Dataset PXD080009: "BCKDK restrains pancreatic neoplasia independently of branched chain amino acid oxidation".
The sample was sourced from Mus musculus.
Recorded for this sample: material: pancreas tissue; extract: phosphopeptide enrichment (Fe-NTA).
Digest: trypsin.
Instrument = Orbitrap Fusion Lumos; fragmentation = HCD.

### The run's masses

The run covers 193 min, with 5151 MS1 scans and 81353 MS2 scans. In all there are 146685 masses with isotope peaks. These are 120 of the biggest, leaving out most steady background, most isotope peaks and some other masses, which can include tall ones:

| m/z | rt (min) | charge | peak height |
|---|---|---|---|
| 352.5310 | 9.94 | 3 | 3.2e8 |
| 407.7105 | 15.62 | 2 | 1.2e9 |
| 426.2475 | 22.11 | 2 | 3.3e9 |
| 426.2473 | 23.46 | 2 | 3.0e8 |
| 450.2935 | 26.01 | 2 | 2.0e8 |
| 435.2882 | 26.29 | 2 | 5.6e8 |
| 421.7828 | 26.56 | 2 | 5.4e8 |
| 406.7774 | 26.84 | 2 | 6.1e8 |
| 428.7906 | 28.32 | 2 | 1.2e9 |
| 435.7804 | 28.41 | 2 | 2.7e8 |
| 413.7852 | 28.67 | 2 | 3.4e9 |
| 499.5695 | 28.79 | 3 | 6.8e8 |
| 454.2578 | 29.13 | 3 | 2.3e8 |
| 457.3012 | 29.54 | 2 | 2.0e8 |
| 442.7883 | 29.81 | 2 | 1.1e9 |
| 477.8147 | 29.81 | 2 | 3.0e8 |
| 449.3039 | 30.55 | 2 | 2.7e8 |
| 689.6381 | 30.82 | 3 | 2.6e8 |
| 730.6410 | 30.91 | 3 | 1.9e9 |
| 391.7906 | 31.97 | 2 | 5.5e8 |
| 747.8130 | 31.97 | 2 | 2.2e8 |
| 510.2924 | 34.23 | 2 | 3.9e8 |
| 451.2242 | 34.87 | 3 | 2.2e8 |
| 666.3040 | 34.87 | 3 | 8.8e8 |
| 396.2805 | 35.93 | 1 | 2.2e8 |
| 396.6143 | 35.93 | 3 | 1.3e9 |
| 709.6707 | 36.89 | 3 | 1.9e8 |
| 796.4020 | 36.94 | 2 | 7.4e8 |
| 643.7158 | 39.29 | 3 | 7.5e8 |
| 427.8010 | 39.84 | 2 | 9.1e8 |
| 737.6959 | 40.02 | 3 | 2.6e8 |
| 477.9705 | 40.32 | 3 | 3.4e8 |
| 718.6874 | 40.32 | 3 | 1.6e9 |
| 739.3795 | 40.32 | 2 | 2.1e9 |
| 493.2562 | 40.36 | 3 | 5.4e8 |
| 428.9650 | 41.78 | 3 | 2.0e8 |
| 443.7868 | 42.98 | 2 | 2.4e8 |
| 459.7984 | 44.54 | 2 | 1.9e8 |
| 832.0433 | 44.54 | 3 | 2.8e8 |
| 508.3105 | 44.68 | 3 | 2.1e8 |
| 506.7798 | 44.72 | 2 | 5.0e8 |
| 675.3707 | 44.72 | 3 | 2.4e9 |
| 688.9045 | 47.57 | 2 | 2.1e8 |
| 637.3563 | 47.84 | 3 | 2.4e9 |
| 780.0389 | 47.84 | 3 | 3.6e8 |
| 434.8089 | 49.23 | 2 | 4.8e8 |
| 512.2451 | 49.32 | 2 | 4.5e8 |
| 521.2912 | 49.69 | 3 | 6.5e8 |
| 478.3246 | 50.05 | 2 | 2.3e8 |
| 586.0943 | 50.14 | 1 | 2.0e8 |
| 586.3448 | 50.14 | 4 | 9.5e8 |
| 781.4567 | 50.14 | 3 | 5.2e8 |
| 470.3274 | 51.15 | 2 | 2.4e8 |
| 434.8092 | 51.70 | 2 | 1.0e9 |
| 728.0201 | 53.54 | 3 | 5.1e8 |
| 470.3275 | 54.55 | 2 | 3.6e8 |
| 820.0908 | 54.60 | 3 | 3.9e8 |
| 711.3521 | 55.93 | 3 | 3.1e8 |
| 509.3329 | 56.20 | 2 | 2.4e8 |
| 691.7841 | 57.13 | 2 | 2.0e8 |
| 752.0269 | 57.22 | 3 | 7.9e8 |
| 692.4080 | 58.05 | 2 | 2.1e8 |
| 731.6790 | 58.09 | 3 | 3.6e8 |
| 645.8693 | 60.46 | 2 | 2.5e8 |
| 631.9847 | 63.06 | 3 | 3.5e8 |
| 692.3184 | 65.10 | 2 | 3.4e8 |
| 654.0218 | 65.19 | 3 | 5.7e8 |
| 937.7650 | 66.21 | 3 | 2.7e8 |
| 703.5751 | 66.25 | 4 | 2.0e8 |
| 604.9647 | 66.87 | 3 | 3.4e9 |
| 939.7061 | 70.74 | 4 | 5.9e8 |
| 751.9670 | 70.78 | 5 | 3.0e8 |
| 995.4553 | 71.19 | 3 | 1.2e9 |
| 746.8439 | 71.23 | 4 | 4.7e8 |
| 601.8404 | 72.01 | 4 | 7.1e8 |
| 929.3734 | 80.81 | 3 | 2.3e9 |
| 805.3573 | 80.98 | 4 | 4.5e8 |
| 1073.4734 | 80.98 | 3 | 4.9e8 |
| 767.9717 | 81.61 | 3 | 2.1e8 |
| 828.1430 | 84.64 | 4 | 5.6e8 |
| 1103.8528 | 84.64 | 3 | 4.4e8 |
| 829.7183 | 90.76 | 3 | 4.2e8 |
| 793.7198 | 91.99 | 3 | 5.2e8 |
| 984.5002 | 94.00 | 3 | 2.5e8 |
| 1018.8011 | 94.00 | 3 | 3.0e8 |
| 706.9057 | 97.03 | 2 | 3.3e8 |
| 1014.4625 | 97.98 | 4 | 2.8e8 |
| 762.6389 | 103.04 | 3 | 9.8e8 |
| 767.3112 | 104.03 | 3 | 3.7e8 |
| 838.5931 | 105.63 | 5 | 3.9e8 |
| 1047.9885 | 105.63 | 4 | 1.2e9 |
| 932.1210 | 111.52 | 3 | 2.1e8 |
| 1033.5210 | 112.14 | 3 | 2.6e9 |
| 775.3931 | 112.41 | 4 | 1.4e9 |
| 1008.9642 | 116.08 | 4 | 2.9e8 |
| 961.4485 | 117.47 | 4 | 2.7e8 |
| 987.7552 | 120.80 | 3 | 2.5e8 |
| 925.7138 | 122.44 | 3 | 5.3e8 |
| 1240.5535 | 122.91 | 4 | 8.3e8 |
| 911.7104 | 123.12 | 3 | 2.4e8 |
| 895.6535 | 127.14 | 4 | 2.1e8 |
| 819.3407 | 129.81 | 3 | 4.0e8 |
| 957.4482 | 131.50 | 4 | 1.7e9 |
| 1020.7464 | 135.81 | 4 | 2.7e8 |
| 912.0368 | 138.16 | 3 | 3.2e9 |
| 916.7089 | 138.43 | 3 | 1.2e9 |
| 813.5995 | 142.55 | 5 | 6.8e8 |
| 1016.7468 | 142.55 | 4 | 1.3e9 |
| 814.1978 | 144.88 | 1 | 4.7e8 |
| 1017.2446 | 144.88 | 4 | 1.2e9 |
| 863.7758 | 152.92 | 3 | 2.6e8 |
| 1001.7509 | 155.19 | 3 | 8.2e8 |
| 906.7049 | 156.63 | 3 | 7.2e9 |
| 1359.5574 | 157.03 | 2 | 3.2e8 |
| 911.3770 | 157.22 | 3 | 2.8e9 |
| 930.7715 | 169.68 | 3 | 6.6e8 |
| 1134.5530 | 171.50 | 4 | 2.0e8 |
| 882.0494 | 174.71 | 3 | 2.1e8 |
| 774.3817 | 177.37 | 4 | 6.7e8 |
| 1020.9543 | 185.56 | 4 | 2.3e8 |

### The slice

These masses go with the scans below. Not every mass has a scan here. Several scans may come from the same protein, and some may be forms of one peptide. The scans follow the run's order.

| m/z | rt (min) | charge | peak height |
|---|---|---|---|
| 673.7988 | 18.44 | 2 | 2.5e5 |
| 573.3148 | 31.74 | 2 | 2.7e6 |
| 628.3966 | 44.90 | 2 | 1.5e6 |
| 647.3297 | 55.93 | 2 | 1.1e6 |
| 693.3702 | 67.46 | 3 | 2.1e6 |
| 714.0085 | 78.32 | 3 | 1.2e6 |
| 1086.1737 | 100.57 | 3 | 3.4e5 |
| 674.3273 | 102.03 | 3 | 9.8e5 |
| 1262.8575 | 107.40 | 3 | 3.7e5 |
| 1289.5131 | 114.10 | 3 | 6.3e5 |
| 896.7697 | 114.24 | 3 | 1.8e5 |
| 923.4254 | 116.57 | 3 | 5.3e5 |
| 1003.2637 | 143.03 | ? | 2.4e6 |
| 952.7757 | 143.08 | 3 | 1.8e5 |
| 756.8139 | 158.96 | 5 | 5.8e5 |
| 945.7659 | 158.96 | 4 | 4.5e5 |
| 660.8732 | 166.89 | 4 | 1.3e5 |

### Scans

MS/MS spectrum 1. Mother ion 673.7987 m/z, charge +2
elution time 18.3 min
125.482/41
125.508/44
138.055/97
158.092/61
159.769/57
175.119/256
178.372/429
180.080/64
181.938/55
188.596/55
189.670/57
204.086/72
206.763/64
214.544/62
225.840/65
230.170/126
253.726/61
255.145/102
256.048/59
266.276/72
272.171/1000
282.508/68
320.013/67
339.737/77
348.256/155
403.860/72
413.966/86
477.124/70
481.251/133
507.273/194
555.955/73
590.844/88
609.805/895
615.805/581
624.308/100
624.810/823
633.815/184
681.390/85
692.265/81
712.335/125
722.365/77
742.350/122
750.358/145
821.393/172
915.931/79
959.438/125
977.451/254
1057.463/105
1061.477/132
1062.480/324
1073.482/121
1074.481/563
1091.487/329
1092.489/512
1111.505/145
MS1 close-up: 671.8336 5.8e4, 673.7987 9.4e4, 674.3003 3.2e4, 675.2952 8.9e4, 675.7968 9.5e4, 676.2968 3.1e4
Proposed peptides:
#1 [+304.2071]-SDNEASS[+79.9663]PR, 95%
From: Transcriptional repressor p66-beta (Gatad2b, Q8VHR5)
Annotated peaks: y1-NH3 (158.092); y1 (175.119); y2-NH3 (255.145); y2 (272.171); b2 (507.273); precursor-H3PO4 2+ (624.810); a4 (722.365); y7-H3PO4 (742.350); b4 (750.358); b5 (821.393); b7-H3PO4 (977.451)

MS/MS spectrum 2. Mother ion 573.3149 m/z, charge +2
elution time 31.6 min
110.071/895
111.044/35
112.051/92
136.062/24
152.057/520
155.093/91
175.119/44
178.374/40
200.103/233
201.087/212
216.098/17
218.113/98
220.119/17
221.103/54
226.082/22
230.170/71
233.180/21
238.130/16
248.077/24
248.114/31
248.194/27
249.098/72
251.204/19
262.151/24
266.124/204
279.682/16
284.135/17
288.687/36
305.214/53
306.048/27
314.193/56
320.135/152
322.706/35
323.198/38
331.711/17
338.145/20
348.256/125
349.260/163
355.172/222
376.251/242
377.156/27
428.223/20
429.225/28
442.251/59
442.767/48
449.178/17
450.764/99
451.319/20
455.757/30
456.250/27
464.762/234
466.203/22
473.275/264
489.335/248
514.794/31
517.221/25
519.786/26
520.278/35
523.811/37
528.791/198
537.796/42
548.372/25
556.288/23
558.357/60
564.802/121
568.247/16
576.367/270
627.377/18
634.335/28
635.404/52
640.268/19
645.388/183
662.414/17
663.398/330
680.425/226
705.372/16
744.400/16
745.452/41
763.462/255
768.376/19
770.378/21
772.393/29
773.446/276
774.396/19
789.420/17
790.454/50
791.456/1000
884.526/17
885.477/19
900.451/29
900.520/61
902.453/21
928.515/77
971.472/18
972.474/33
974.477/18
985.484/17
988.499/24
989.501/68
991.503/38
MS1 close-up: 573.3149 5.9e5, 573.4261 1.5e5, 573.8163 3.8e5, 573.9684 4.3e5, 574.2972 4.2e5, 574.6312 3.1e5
Proposed peptides: unassigned

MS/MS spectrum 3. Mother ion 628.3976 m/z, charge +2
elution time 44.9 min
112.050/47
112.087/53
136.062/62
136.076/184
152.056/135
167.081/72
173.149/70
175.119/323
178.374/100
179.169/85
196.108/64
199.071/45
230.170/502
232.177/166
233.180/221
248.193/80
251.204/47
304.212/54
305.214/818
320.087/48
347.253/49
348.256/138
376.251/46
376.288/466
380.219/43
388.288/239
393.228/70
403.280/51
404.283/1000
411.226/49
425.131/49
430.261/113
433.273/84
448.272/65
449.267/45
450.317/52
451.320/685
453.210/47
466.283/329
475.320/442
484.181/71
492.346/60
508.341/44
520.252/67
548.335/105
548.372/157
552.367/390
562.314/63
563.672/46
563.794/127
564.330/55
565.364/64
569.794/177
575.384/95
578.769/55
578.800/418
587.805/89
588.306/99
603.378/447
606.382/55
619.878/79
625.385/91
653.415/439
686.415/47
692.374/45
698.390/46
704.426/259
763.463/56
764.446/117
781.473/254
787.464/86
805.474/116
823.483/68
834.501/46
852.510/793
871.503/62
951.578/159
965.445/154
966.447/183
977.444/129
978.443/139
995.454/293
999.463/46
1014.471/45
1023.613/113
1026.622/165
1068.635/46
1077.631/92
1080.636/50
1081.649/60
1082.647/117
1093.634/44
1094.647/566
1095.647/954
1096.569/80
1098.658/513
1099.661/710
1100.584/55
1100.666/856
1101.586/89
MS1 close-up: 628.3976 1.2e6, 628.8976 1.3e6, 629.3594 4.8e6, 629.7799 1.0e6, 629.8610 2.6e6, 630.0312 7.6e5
Proposed peptides: no reliable match

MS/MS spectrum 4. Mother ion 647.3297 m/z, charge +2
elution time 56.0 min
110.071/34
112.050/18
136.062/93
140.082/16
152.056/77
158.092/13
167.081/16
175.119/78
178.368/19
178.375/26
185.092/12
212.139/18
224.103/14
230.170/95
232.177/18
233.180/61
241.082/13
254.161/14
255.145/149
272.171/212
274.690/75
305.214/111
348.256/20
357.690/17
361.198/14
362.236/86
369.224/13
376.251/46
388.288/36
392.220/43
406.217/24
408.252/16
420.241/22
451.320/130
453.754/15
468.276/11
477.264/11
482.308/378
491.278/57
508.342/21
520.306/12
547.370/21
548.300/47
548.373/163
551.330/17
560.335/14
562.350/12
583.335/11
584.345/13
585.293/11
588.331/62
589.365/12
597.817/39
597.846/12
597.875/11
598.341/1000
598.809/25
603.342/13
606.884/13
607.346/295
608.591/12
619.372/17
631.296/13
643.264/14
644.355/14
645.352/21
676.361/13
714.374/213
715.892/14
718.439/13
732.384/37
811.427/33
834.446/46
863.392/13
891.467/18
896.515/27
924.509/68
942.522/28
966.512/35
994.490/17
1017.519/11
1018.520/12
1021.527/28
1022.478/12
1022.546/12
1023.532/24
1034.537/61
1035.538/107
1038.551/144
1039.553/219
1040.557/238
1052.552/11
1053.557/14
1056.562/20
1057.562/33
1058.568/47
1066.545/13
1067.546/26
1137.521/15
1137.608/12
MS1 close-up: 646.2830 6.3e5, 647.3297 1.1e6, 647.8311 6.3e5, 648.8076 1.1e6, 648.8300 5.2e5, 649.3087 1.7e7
Proposed peptides:
#1 [+304.2071]-GPEGS[+79.9663]PLPR, 99%
From: Transforming, acidic coiled-coil containing protein 2 (Tacc2, E9Q8T1)
Annotated peaks: y1-NH3 (158.092); y1 (175.119); y2-H2O (254.161); y2-NH3 (255.145); y2 (272.171); cleaved tag (305.214); b1 (362.236); y4 (482.308); y5-H3PO4 (551.330); a3 (560.335); b3 (588.331); precursor-H3PO4 2+ (598.341); y5-H2O (631.296); b4 (645.352); b5-H3PO4 (714.374); b6-H3PO4 (811.427); y8-H3PO4 (834.446); b7-H3PO4 (924.509); a7 (994.490); b7 (1022.478)

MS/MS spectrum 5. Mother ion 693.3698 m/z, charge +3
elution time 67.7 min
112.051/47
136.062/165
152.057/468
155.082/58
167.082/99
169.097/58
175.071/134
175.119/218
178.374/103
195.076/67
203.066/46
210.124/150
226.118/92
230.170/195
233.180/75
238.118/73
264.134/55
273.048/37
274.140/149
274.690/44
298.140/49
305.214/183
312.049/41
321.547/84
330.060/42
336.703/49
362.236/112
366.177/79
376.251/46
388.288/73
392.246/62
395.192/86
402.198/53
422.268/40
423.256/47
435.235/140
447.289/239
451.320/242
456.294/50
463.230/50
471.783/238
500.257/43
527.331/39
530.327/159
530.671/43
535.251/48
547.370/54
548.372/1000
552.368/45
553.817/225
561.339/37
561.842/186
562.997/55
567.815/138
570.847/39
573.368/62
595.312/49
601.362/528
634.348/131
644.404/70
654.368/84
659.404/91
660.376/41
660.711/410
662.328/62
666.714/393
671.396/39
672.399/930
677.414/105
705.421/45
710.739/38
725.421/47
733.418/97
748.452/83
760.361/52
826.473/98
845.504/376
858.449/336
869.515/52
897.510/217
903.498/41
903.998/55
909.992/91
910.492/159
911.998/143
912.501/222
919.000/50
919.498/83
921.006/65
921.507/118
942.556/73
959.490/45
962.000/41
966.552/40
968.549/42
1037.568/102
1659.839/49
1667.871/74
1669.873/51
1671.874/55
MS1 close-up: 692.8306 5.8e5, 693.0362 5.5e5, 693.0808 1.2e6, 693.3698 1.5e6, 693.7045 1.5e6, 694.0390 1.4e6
Proposed peptides:
#1 [+304.2071]-GPAAAPGAAS[+79.9663]PPAEPK[+304.2071] via the M+1 peak, 90%
From: Ubiquilin-2 (Ubqln2, Q9QZM0)
Annotated peaks: int(APG) (226.118); y2 2+ (274.690); int(PAE) (298.140); cleaved tag (305.214); b1 (362.236); int(PPAE) (395.192); y5 2+ (423.256); y1 (451.320); y6 2+ (471.783); b3 (530.327); y2 (548.372); a4 (573.368); b4 (601.362); a5 (644.404); y11-H3PO4 2+ (654.368); y3-H2O (659.404); precursor-H3PO4 3+ (660.376); precursor-H3PO4 3+ isotope (660.711); b5 (672.399); y3 (677.414); y4 (748.452); b7 (826.473); y5 (845.504); a8 (869.515); b8 (897.510); y6 (942.556); b9 (968.549); b10-H3PO4 (1037.568)

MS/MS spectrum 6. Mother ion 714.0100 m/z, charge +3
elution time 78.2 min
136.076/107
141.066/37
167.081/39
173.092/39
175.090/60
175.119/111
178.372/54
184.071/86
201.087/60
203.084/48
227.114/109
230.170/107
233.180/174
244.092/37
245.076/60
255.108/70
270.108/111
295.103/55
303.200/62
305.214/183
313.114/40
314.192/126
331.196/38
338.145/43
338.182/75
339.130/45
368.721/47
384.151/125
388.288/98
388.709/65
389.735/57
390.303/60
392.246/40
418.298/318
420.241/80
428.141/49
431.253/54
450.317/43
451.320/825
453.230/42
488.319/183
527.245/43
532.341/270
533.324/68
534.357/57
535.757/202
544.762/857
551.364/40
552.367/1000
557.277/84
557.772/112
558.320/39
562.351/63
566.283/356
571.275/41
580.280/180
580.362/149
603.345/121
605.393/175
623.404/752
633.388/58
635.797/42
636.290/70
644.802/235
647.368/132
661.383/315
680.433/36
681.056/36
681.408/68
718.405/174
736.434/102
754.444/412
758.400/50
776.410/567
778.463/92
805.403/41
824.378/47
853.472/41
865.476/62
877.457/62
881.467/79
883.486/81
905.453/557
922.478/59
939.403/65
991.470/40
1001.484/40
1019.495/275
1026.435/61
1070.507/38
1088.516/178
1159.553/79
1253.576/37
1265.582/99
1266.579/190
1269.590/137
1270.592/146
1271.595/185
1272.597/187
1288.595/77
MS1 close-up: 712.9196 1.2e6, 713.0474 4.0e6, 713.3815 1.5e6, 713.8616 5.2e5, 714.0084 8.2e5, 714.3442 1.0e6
Proposed peptides:
#1 [+304.2071]-LNEDENS[+79.9663]AEMATK[+304.2071], 99%
From: Sialoadhesin (Siglec1, Q62230)
Annotated peaks: int(AT) (173.092); int(MA-CO) (175.090); int(AE) (201.087); int(MA) (203.084); int(NE) (244.092); int(ED) (245.076); y3-H2O 2+ (303.200); cleaved tag (305.214); y4-H2O 2+ (368.721); a1 (390.303); b1 (418.298); y1 (451.320); b2 (532.341); y2-H2O (534.357); y2 (552.367); y3-H2O (605.393); y3 (623.404); a3 (633.388); b3 (661.383); y4-H2O (736.434); y4 (754.444); b4-H2O (758.400); b4 (776.410); y5-H2O (865.476); a5 (877.457); y5 (883.486); b5 (905.453); b6-H2O (1001.484); b6 (1019.495); precursor 2+ (1070.507); b7-H3PO4 (1088.516); b8-H3PO4 (1159.553); b9-H3PO4 (1288.595)

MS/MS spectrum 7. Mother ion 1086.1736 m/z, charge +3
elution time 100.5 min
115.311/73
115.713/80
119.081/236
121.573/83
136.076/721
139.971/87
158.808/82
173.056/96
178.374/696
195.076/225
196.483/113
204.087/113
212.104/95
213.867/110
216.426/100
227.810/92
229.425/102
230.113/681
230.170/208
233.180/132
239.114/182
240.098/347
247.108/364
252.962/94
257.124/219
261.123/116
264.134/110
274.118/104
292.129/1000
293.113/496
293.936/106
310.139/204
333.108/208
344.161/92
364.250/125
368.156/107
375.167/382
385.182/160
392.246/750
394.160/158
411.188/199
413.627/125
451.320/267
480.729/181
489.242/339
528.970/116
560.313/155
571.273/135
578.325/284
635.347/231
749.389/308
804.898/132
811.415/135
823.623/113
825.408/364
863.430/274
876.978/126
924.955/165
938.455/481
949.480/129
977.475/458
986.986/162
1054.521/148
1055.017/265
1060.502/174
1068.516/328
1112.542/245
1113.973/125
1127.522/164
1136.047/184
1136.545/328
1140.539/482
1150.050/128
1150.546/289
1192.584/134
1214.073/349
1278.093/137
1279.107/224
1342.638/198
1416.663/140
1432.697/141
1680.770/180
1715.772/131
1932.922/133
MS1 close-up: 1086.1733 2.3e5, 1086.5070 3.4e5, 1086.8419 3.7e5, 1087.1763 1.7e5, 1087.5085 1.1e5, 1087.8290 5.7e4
Proposed peptides:
#1 [+304.2071]-SWGNNNYPQQRPEPYYQQQYTQY, 99%
From: RNA guanine-N7 methyltransferase activating subunit (Ramac, Q9CQY2)
Annotated peaks: Y immonium (136.076); y2-H2O (292.129); y2-NH3 (293.113); y2 (310.139); a1 (364.250); int(NYP) (375.167); int(QQQ) (385.182); b1 (392.246); y3-NH3 (394.160); y3 (411.188); b2-H2O (560.313); b2 (578.325); b3 (635.347); b4 (749.389); b11 2+ (825.408); b5 (863.430); b13 2+ (938.455); a6 (949.480); b6 (977.475); b14 2+ (986.986); b15 2+ (1068.516); a7 (1112.542); b7 (1140.539); b16 2+ (1150.050); b16 2+ isotope (1150.546); b17 2+ (1214.073); b18 2+ (1278.093)

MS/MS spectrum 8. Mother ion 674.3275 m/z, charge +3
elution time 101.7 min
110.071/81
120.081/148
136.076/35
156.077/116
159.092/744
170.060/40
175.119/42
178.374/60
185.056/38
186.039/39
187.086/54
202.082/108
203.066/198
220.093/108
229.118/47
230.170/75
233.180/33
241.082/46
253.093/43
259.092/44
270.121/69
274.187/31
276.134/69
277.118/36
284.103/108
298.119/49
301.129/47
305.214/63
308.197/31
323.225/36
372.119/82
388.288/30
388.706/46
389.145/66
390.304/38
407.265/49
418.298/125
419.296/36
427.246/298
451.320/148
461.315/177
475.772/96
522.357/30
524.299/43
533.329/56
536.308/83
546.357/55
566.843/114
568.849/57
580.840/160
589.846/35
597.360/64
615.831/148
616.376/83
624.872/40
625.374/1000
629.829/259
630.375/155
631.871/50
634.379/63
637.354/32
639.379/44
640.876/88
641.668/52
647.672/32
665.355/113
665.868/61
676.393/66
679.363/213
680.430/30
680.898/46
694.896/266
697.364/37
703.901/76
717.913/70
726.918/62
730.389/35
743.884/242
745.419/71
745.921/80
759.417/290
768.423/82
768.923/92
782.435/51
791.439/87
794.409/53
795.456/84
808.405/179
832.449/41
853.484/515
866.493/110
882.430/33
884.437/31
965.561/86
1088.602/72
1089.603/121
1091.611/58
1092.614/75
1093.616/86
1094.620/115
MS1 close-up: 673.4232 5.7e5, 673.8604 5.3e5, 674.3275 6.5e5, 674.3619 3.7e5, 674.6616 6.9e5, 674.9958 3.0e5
Proposed peptides:
#1 [+304.2071]-RPPES[+79.9663]PPIVEEWNS, 99%
From: RNA guanine-N7 methyltransferase activating subunit (Ramac, Q9CQY2)
Annotated peaks: W immonium (159.092); y2-H2O (202.082); y2-NH3 (203.066); y2 (220.093); int(VE) (229.118); int(EE-H2O) (241.082); int(EE) (259.092); int(WN) (301.129); cleaved tag (305.214); int(PPI) (308.197); y3-NH3 (389.145); int(PPIV) (407.265); b5-H3PO4 2+ (427.246); b1 (461.315); b6-H3PO4 2+ (475.772); b7-H3PO4 2+ (524.299); int(PPIVE) (536.308); b8-H3PO4 2+ (580.840); b8 2+ (629.829); b9-H3PO4 2+ (630.375); precursor-H3PO4 3+ (641.668); b9 2+ (679.363); b10-H3PO4 2+ (694.896); b10 2+ (743.884); b11-H3PO4 2+ (759.417); b11 2+ (808.405); b5-H3PO4 (853.484)

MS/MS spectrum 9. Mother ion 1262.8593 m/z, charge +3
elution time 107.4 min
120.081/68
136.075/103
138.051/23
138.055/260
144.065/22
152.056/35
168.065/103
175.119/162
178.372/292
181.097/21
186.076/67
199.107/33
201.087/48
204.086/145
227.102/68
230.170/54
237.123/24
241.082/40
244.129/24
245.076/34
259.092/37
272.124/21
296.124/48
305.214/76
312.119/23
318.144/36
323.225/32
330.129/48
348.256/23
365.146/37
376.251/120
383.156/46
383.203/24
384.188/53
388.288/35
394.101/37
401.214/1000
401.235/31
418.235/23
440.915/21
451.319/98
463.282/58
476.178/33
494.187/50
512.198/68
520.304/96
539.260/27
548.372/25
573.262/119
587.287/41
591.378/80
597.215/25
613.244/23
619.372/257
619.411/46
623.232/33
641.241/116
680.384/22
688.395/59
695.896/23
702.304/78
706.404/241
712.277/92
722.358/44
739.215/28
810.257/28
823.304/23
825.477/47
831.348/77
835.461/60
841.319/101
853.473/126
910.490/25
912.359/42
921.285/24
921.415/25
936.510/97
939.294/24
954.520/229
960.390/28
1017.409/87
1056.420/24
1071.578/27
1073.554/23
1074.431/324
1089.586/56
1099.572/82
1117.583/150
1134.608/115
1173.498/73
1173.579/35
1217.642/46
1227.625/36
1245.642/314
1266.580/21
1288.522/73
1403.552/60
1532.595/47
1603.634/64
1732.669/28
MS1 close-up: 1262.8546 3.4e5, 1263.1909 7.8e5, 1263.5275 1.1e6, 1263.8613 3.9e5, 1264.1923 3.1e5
Proposed peptides:
#1 [+304.2071]-ASGVSFTYQPES[+79.9663]SEEAEAEDDVGGEEEGDPER, 50%
#2 [+304.2071]-ASGVSFTYQPESS[+79.9663]EEAEAEDDVGGEEEGDPER, 45%
From: Glutamate rich 1 (Erich1, E9PY43)
Annotated peaks under the best match: F immonium (120.081); Y immonium (136.075); y1 (175.119); int(PE-CO) (199.107); int(EA) (201.087); int(PE) (227.102); int(EE-H2O) (241.082); int(SGV) (244.129); int(ED) (245.076); int(EE) (259.092); int(AEA) (272.124); cleaved tag (305.214); int(EEA-H2O) (312.119); int(EEA) (330.129); a1 (348.256); b1 (376.251); y3-H2O (383.203); y3-NH3 (384.188); int(PES[+79.9663]) (394.101); y3 (401.214); b2 (463.282); b3 (520.304); y5 (573.262); a4 (591.378); b4 (619.372); b5-H2O (688.395); y6 (702.304); b5 (706.404); int(PES[+79.9663]SEE) (739.215); a6 (825.477); y7 (831.348); b6-H2O (835.461); b6 (853.473); b7-H2O (936.510); b7 (954.520); y8 (960.390); y9 (1017.409); y10-H2O (1056.420); y10 (1074.431); a8 (1089.586); b8-H2O (1099.572); b8 (1117.583); y11 (1173.498); a9 (1217.642); b9-H2O (1227.625); b9 (1245.642); y12 (1288.522); y13 (1403.552); y14 (1532.595); y15 (1603.634); y16 (1732.669)

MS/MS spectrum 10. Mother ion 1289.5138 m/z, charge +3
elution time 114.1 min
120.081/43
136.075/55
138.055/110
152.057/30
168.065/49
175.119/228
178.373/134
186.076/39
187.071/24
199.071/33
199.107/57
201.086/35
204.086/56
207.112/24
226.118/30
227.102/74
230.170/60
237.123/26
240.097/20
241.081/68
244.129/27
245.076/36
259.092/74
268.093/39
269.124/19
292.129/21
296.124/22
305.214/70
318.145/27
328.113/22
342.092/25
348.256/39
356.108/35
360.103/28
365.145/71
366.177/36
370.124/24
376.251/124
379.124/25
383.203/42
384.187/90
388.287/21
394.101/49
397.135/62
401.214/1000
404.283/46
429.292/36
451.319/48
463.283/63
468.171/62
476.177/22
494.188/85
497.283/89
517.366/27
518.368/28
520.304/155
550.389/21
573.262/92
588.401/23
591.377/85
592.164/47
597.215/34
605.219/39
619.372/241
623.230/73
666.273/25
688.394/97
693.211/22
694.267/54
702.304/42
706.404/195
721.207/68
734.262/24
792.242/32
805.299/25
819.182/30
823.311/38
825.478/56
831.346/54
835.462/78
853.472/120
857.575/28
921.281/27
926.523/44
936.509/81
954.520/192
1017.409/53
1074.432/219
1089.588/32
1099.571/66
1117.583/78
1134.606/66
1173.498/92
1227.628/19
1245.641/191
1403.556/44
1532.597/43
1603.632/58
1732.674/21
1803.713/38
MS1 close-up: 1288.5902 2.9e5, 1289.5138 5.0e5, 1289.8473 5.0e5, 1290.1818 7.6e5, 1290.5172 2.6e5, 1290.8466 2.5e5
Proposed peptides:
#1 [+304.2071]-ASGVSFTYQPES[+79.9663]S[+79.9663]EEAEAEDDVGGEEEGDPER, 99%
From: Glutamate rich 1 (Erich1, E9PY43)
Annotated peaks: F immonium (120.081); Y immonium (136.075); y1 (175.119); int(GE) (187.071); int(PE-CO) (199.107); int(EA) (201.086); int(QP) (226.118); int(PE) (227.102); int(EE-H2O) (241.081); int(SGV) (244.129); int(ED) (245.076); int(EE) (259.092); int(YQ) (292.129); cleaved tag (305.214); int(EDD-H2O) (342.092); a1 (348.256); int(EDD) (360.103); b1 (376.251); y3-H2O (383.203); y3-NH3 (384.187); int(PES[+79.9663]) (394.101); y3 (401.214); b2 (463.283); b3 (520.304); y5 (573.262); a4 (591.377); b4 (619.372); b5-H2O (688.394); y6 (702.304); b5 (706.404); int(PES[+79.9663]S[+79.9663]EE) (819.182); a6 (825.478); y7 (831.346); b6-H2O (835.462); b6 (853.472); a7 (926.523); b7-H2O (936.509); b7 (954.520); y9 (1017.409); y10 (1074.432); a8 (1089.588); b8-H2O (1099.571); b8 (1117.583); y11 (1173.498); b9-H2O (1227.628); b9 (1245.641); y13 (1403.556); y14 (1532.597); y15 (1603.632); y16 (1732.674); y17 (1803.713)

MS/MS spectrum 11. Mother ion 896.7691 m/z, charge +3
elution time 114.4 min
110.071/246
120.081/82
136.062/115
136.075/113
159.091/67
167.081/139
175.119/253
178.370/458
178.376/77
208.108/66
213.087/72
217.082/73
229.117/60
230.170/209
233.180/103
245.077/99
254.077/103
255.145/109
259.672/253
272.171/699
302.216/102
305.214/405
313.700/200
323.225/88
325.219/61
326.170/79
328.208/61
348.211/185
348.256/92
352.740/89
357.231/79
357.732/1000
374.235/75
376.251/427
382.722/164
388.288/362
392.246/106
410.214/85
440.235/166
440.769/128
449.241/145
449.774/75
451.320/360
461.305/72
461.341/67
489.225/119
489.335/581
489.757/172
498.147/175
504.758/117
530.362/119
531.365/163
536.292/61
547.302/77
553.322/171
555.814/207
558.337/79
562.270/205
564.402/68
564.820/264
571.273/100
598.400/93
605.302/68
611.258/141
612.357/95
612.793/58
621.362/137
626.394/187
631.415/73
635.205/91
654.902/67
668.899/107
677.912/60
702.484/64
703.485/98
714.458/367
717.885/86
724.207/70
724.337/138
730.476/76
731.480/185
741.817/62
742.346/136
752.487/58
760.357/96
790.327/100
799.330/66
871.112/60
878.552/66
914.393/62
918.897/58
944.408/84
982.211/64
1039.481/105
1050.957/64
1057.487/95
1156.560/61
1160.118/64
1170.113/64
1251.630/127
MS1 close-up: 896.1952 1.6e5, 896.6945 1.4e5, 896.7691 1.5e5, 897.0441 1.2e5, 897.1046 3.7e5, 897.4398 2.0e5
Proposed peptides:
#1 [+304.2071]-GRLT[+79.9663]PSPDIIVLSDNEASS[+79.9663]PR, 75%
#2 [+304.2071]-GRLT[+79.9663]PSPDIIVLS[+79.9663]DNEASSPR, 15%
#3 [+304.2071]-GRLT[+79.9663]PSPDIIVLSDNEAS[+79.9663]SPR, 5%
From: Transcriptional repressor p66-beta (Gatad2b, Q8VHR5)
Annotated peaks under the best match: y1 (175.119); y2-NH3 (255.145); b2 2+ (259.672); y2 (272.171); cleaved tag (305.214); int(PDI) (326.170); b4-H3PO4 2+ (357.732); b6-H3PO4 2+ (449.774); b6-H2O 2+ (489.757); b8-H3PO4 2+ (555.814); b9-H3PO4 2+ (612.357); b3 (631.415); b10-H3PO4 2+ (668.899); b4-H3PO4 (714.458); b10 2+ (717.885); y7-H3PO4 (742.346); y9-H3PO4 (944.408); y10-H3PO4 (1057.487); y11-H3PO4 (1156.560)

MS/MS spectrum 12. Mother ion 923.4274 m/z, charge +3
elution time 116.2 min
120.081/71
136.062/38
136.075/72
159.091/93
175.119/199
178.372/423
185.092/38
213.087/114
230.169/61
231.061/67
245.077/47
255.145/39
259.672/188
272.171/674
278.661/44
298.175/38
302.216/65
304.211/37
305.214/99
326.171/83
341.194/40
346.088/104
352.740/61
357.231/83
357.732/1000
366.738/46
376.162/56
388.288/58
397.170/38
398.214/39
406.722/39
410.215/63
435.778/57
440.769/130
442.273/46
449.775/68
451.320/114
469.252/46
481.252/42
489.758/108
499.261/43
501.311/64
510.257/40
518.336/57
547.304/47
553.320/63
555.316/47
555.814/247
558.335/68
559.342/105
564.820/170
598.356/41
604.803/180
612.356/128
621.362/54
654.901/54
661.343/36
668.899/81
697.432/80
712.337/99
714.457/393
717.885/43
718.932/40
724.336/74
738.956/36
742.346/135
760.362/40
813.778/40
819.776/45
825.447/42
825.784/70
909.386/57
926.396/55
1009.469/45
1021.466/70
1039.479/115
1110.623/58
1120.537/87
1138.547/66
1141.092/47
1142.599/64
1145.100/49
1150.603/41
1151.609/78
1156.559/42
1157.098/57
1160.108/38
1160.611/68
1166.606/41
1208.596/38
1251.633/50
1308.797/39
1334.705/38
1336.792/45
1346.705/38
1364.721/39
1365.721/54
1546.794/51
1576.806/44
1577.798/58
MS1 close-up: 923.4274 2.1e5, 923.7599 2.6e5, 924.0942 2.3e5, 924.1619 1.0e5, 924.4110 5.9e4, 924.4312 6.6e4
Proposed peptides:
#1 [+304.2071]-GRLT[+79.9663]PSPDIIVLS[+79.9663]DNEASS[+79.9663]PR, 95%
From: Transcriptional repressor p66-beta (Gatad2b, Q8VHR5)
Annotated peaks: y1 (175.119); int(PS) (185.092); int(PD) (213.087); y2-NH3 (255.145); b2 2+ (259.672); y2 (272.171); cleaved tag (305.214); int(PDI) (326.171); y3-H3PO4 (341.194); b4-H3PO4 2+ (357.732); int(PSPD) (397.170); b4 2+ (406.722); b6-H3PO4 2+ (449.775); b6-H2O 2+ (489.758); y5-H3PO4 (499.261); b2-NH3 (501.311); int(PSPDI) (510.257); b2 (518.336); b8-H3PO4 2+ (555.814); b8 2+ (604.803); b9-H3PO4 2+ (612.356); b9 2+ (661.343); b10-H3PO4 2+ (668.899); b4-H3PO4 (714.457); b10 2+ (717.885); y7-H3PO4 (742.346); b8-H3PO4 (1110.623); b8 (1208.596); b10-H3PO4 (1336.792)

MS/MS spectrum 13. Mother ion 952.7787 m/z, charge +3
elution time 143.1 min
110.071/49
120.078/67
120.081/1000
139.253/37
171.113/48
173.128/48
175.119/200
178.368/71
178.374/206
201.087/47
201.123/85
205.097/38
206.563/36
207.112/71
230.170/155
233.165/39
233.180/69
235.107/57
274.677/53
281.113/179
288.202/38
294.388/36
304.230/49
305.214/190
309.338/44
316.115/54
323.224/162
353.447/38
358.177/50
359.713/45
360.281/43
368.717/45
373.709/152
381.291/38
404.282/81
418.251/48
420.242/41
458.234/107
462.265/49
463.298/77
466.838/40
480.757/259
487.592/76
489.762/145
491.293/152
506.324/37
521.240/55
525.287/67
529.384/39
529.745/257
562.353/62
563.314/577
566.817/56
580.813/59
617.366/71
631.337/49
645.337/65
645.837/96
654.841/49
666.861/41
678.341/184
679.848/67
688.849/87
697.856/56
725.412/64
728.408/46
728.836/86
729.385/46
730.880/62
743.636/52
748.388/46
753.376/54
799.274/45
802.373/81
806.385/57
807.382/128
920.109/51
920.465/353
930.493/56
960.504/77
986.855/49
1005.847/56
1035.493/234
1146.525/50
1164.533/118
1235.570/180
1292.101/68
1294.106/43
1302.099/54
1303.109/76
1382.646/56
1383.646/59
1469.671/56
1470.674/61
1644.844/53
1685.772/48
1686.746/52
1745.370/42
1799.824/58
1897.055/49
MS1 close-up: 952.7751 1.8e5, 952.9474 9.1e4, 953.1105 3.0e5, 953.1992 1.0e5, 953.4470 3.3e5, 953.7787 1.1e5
Proposed peptides:
#1 [+304.2071]-SRS[+79.9663]EVDLSESFAEDLEDTSSIR, 75%
#2 [+304.2071]-S[+79.9663]RSEVDLSESFAEDLEDTSSIR, 20%
From: Synaptotagmin-like protein 5 (Sytl5, Q80T23)
Annotated peaks under the best match: F immonium (120.081); int(LS-CO) (173.128); y1 (175.119); int(AE) (201.087); int(LS) (201.123); int(SF-CO) (207.112); int(SF) (235.107); b2 2+ (274.677); y2 (288.202); cleaved tag (305.214); int(AED) (316.115); b3 2+ (358.177); b4-H3PO4 2+ (373.709); y4 (462.265); b6-H3PO4 2+ (480.757); b6 2+ (529.745); y5 (563.314); b8-H3PO4 2+ (580.813); b3-H3PO4 (617.366); b9-H3PO4 2+ (645.337); b9-H3PO4 2+ isotope (645.837); y6 (678.341); b10-H3PO4 2+ (688.849); b10-H2O 2+ (728.836); b11-H2O 2+ (802.373); y7 (807.382); precursor-H3PO4 3+ (920.109); y8 (920.465); b6-H3PO4 (960.504); y9 (1035.493); y10-H2O (1146.525); y10 (1164.533); y11 (1235.570); y12 (1382.646); y12 isotope (1383.646); y13 (1469.671); y13 isotope (1470.674)

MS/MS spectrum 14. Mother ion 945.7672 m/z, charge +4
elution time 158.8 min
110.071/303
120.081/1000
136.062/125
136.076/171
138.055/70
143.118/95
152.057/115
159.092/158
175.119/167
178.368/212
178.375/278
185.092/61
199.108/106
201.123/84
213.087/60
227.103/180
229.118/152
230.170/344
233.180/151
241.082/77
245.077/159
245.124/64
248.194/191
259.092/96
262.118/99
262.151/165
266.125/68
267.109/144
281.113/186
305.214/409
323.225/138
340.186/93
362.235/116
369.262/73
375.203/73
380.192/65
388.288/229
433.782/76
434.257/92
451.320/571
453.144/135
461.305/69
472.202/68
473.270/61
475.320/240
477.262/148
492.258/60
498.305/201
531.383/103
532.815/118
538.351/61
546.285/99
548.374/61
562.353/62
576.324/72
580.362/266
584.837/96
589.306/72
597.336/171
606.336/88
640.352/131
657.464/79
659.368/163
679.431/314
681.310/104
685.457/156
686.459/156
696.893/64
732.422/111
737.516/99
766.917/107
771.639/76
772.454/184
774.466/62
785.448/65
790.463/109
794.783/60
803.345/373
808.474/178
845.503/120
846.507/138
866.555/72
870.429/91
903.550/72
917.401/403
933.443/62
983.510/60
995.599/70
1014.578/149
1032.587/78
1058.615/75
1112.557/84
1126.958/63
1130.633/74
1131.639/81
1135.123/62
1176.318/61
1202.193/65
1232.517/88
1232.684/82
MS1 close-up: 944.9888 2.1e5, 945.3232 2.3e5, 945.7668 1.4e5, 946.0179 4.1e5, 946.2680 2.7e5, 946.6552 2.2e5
Proposed peptides:
#1 [+304.2071]-GDS[+79.9663]LILEHQWELEK[+304.2071]LELLHEVEK[+304.2071], 99%
From: Kinesin-like protein KIF1B (Kif1b, Q60575)
Annotated peaks: H immonium (110.071); W immonium (159.092); cleaved tag (305.214); b1 (362.235); int(LEH) (380.192); y8 3+ (434.257); y1 (451.320); y5 2+ (473.270); b2 (477.262); b3-H3PO4 (546.285); y2-H2O (562.353); b8-H3PO4 2+ (576.324); y2 (580.362); b9-H3PO4 2+ (640.352); b4-H3PO4 (659.368); y3 (679.431); b5-H3PO4 (772.454); y4-H2O (790.463); y4 (808.474); b5 (870.429); b6 (983.510); b7-H3PO4 (1014.578); y6 (1058.615); b7 (1112.557); b14-H3PO4 2+ (1135.123); y14 2+ (1202.193)

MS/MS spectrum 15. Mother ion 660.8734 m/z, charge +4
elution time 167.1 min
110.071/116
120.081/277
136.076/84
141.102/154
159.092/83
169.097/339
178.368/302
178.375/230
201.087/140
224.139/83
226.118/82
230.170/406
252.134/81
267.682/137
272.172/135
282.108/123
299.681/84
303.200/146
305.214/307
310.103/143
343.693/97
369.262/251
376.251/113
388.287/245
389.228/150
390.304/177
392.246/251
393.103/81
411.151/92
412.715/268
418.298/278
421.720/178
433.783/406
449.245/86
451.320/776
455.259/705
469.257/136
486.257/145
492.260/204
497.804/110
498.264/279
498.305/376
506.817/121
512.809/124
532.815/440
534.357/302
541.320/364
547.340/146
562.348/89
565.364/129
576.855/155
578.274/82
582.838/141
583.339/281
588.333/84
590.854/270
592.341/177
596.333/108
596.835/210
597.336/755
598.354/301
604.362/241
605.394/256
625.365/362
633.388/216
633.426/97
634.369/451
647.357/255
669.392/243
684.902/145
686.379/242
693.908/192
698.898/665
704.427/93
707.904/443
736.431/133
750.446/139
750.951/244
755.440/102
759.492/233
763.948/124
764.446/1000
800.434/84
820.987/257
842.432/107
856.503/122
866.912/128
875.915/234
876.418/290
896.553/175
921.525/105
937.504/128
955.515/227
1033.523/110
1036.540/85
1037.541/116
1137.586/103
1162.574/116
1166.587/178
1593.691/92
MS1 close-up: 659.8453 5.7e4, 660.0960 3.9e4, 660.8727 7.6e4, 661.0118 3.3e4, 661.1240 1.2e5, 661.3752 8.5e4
Proposed peptides:
#1 [+304.2071]-LLVEHQGVSFLLAEMAM[+15.9949]K[+304.2071], 99%
From: Medium-chain specific acyl-CoA dehydrogenase, mitochondrial (Acadm, P45952)
Annotated peaks: H immonium (110.071); F immonium (120.081); y2-CH4SO 2+ (267.682); y2 2+ (299.681); cleaved tag (305.214); a1 (390.304); b1 (418.298); y1 (451.320); b6 2+ (512.809); y2-CH4SO (534.357); b7 2+ (541.320); b8 2+ (590.854); y2 (598.354); y3-CH4SO (605.394); b9-H2O 2+ (625.365); b9 2+ (634.369); y3 (669.392); b10-H2O 2+ (698.898); b10 2+ (707.904); y4-CH4SO (736.431); b11-H2O 2+ (755.440); b4 (759.492); b11 2+ (764.446); y4 (800.434); b12 2+ (820.987); b13 2+ (856.503); b5 (896.553)

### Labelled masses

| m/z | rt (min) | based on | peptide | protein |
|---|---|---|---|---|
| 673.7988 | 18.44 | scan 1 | [+304.2071]-SDNEASS[+79.9663]PR | Gatad2b |
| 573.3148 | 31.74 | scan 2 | not assigned | - |
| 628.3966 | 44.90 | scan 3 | not assigned | - |
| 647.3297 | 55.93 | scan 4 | [+304.2071]-GPEGS[+79.9663]PLPR | Tacc2 |
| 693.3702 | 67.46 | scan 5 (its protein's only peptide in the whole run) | [+304.2071]-GPAAAPGAAS[+79.9663]PPAEPK[+304.2071] via the M+1 peak | Ubqln2 (rests on one peptide) |
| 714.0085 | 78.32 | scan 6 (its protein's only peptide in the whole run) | [+304.2071]-LNEDENS[+79.9663]AEMATK[+304.2071] | Siglec1 (rests on one peptide) |
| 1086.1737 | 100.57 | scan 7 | [+304.2071]-SWGNNNYPQQRPEPYYQQQYTQY | Ramac |
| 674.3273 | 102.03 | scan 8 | [+304.2071]-RPPES[+79.9663]PPIVEEWNS | Ramac |
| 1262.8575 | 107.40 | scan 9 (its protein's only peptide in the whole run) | [+304.2071]-ASGVSFTYQPES[+79.9663]SEEAEAEDDVGGEEEGDPER (site uncertain) | Erich1 (rests on one peptide) |
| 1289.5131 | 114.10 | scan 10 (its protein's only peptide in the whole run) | [+304.2071]-ASGVSFTYQPES[+79.9663]S[+79.9663]EEAEAEDDVGGEEEGDPER | Erich1 (rests on one peptide) |
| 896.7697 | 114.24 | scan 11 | [+304.2071]-GRLT[+79.9663]PSPDIIVLSDNEASS[+79.9663]PR (site uncertain) | Gatad2b |
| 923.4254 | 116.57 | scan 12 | [+304.2071]-GRLT[+79.9663]PSPDIIVLS[+79.9663]DNEASS[+79.9663]PR | Gatad2b |
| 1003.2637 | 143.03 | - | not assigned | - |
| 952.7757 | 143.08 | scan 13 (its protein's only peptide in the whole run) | [+304.2071]-SRS[+79.9663]EVDLSESFAEDLEDTSSIR (site uncertain) | Sytl5 (rests on one peptide) |
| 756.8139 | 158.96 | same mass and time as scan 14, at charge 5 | [+304.2071]-GDS[+79.9663]LILEHQWELEK[+304.2071]LELLHEVEK[+304.2071] | Kif1b |
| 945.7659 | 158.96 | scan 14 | [+304.2071]-GDS[+79.9663]LILEHQWELEK[+304.2071]LELLHEVEK[+304.2071] | Kif1b |
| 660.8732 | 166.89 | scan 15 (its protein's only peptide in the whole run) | [+304.2071]-LLVEHQGVSFLLAEMAM[+15.9949]K[+304.2071] | Acadm (rests on one peptide) |

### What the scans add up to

- Scans 1, 11 and 12: 2 peptides of Transcriptional repressor p66-beta (Gatad2b, Q8VHR5). These scans cover residues 118-138 of its 594 residues.
- Scans 7 and 8: 2 peptides of RNA guanine-N7 methyltransferase activating subunit (Ramac, Q9CQY2). These scans cover residues 32-45 and 86-108 of its 119 residues.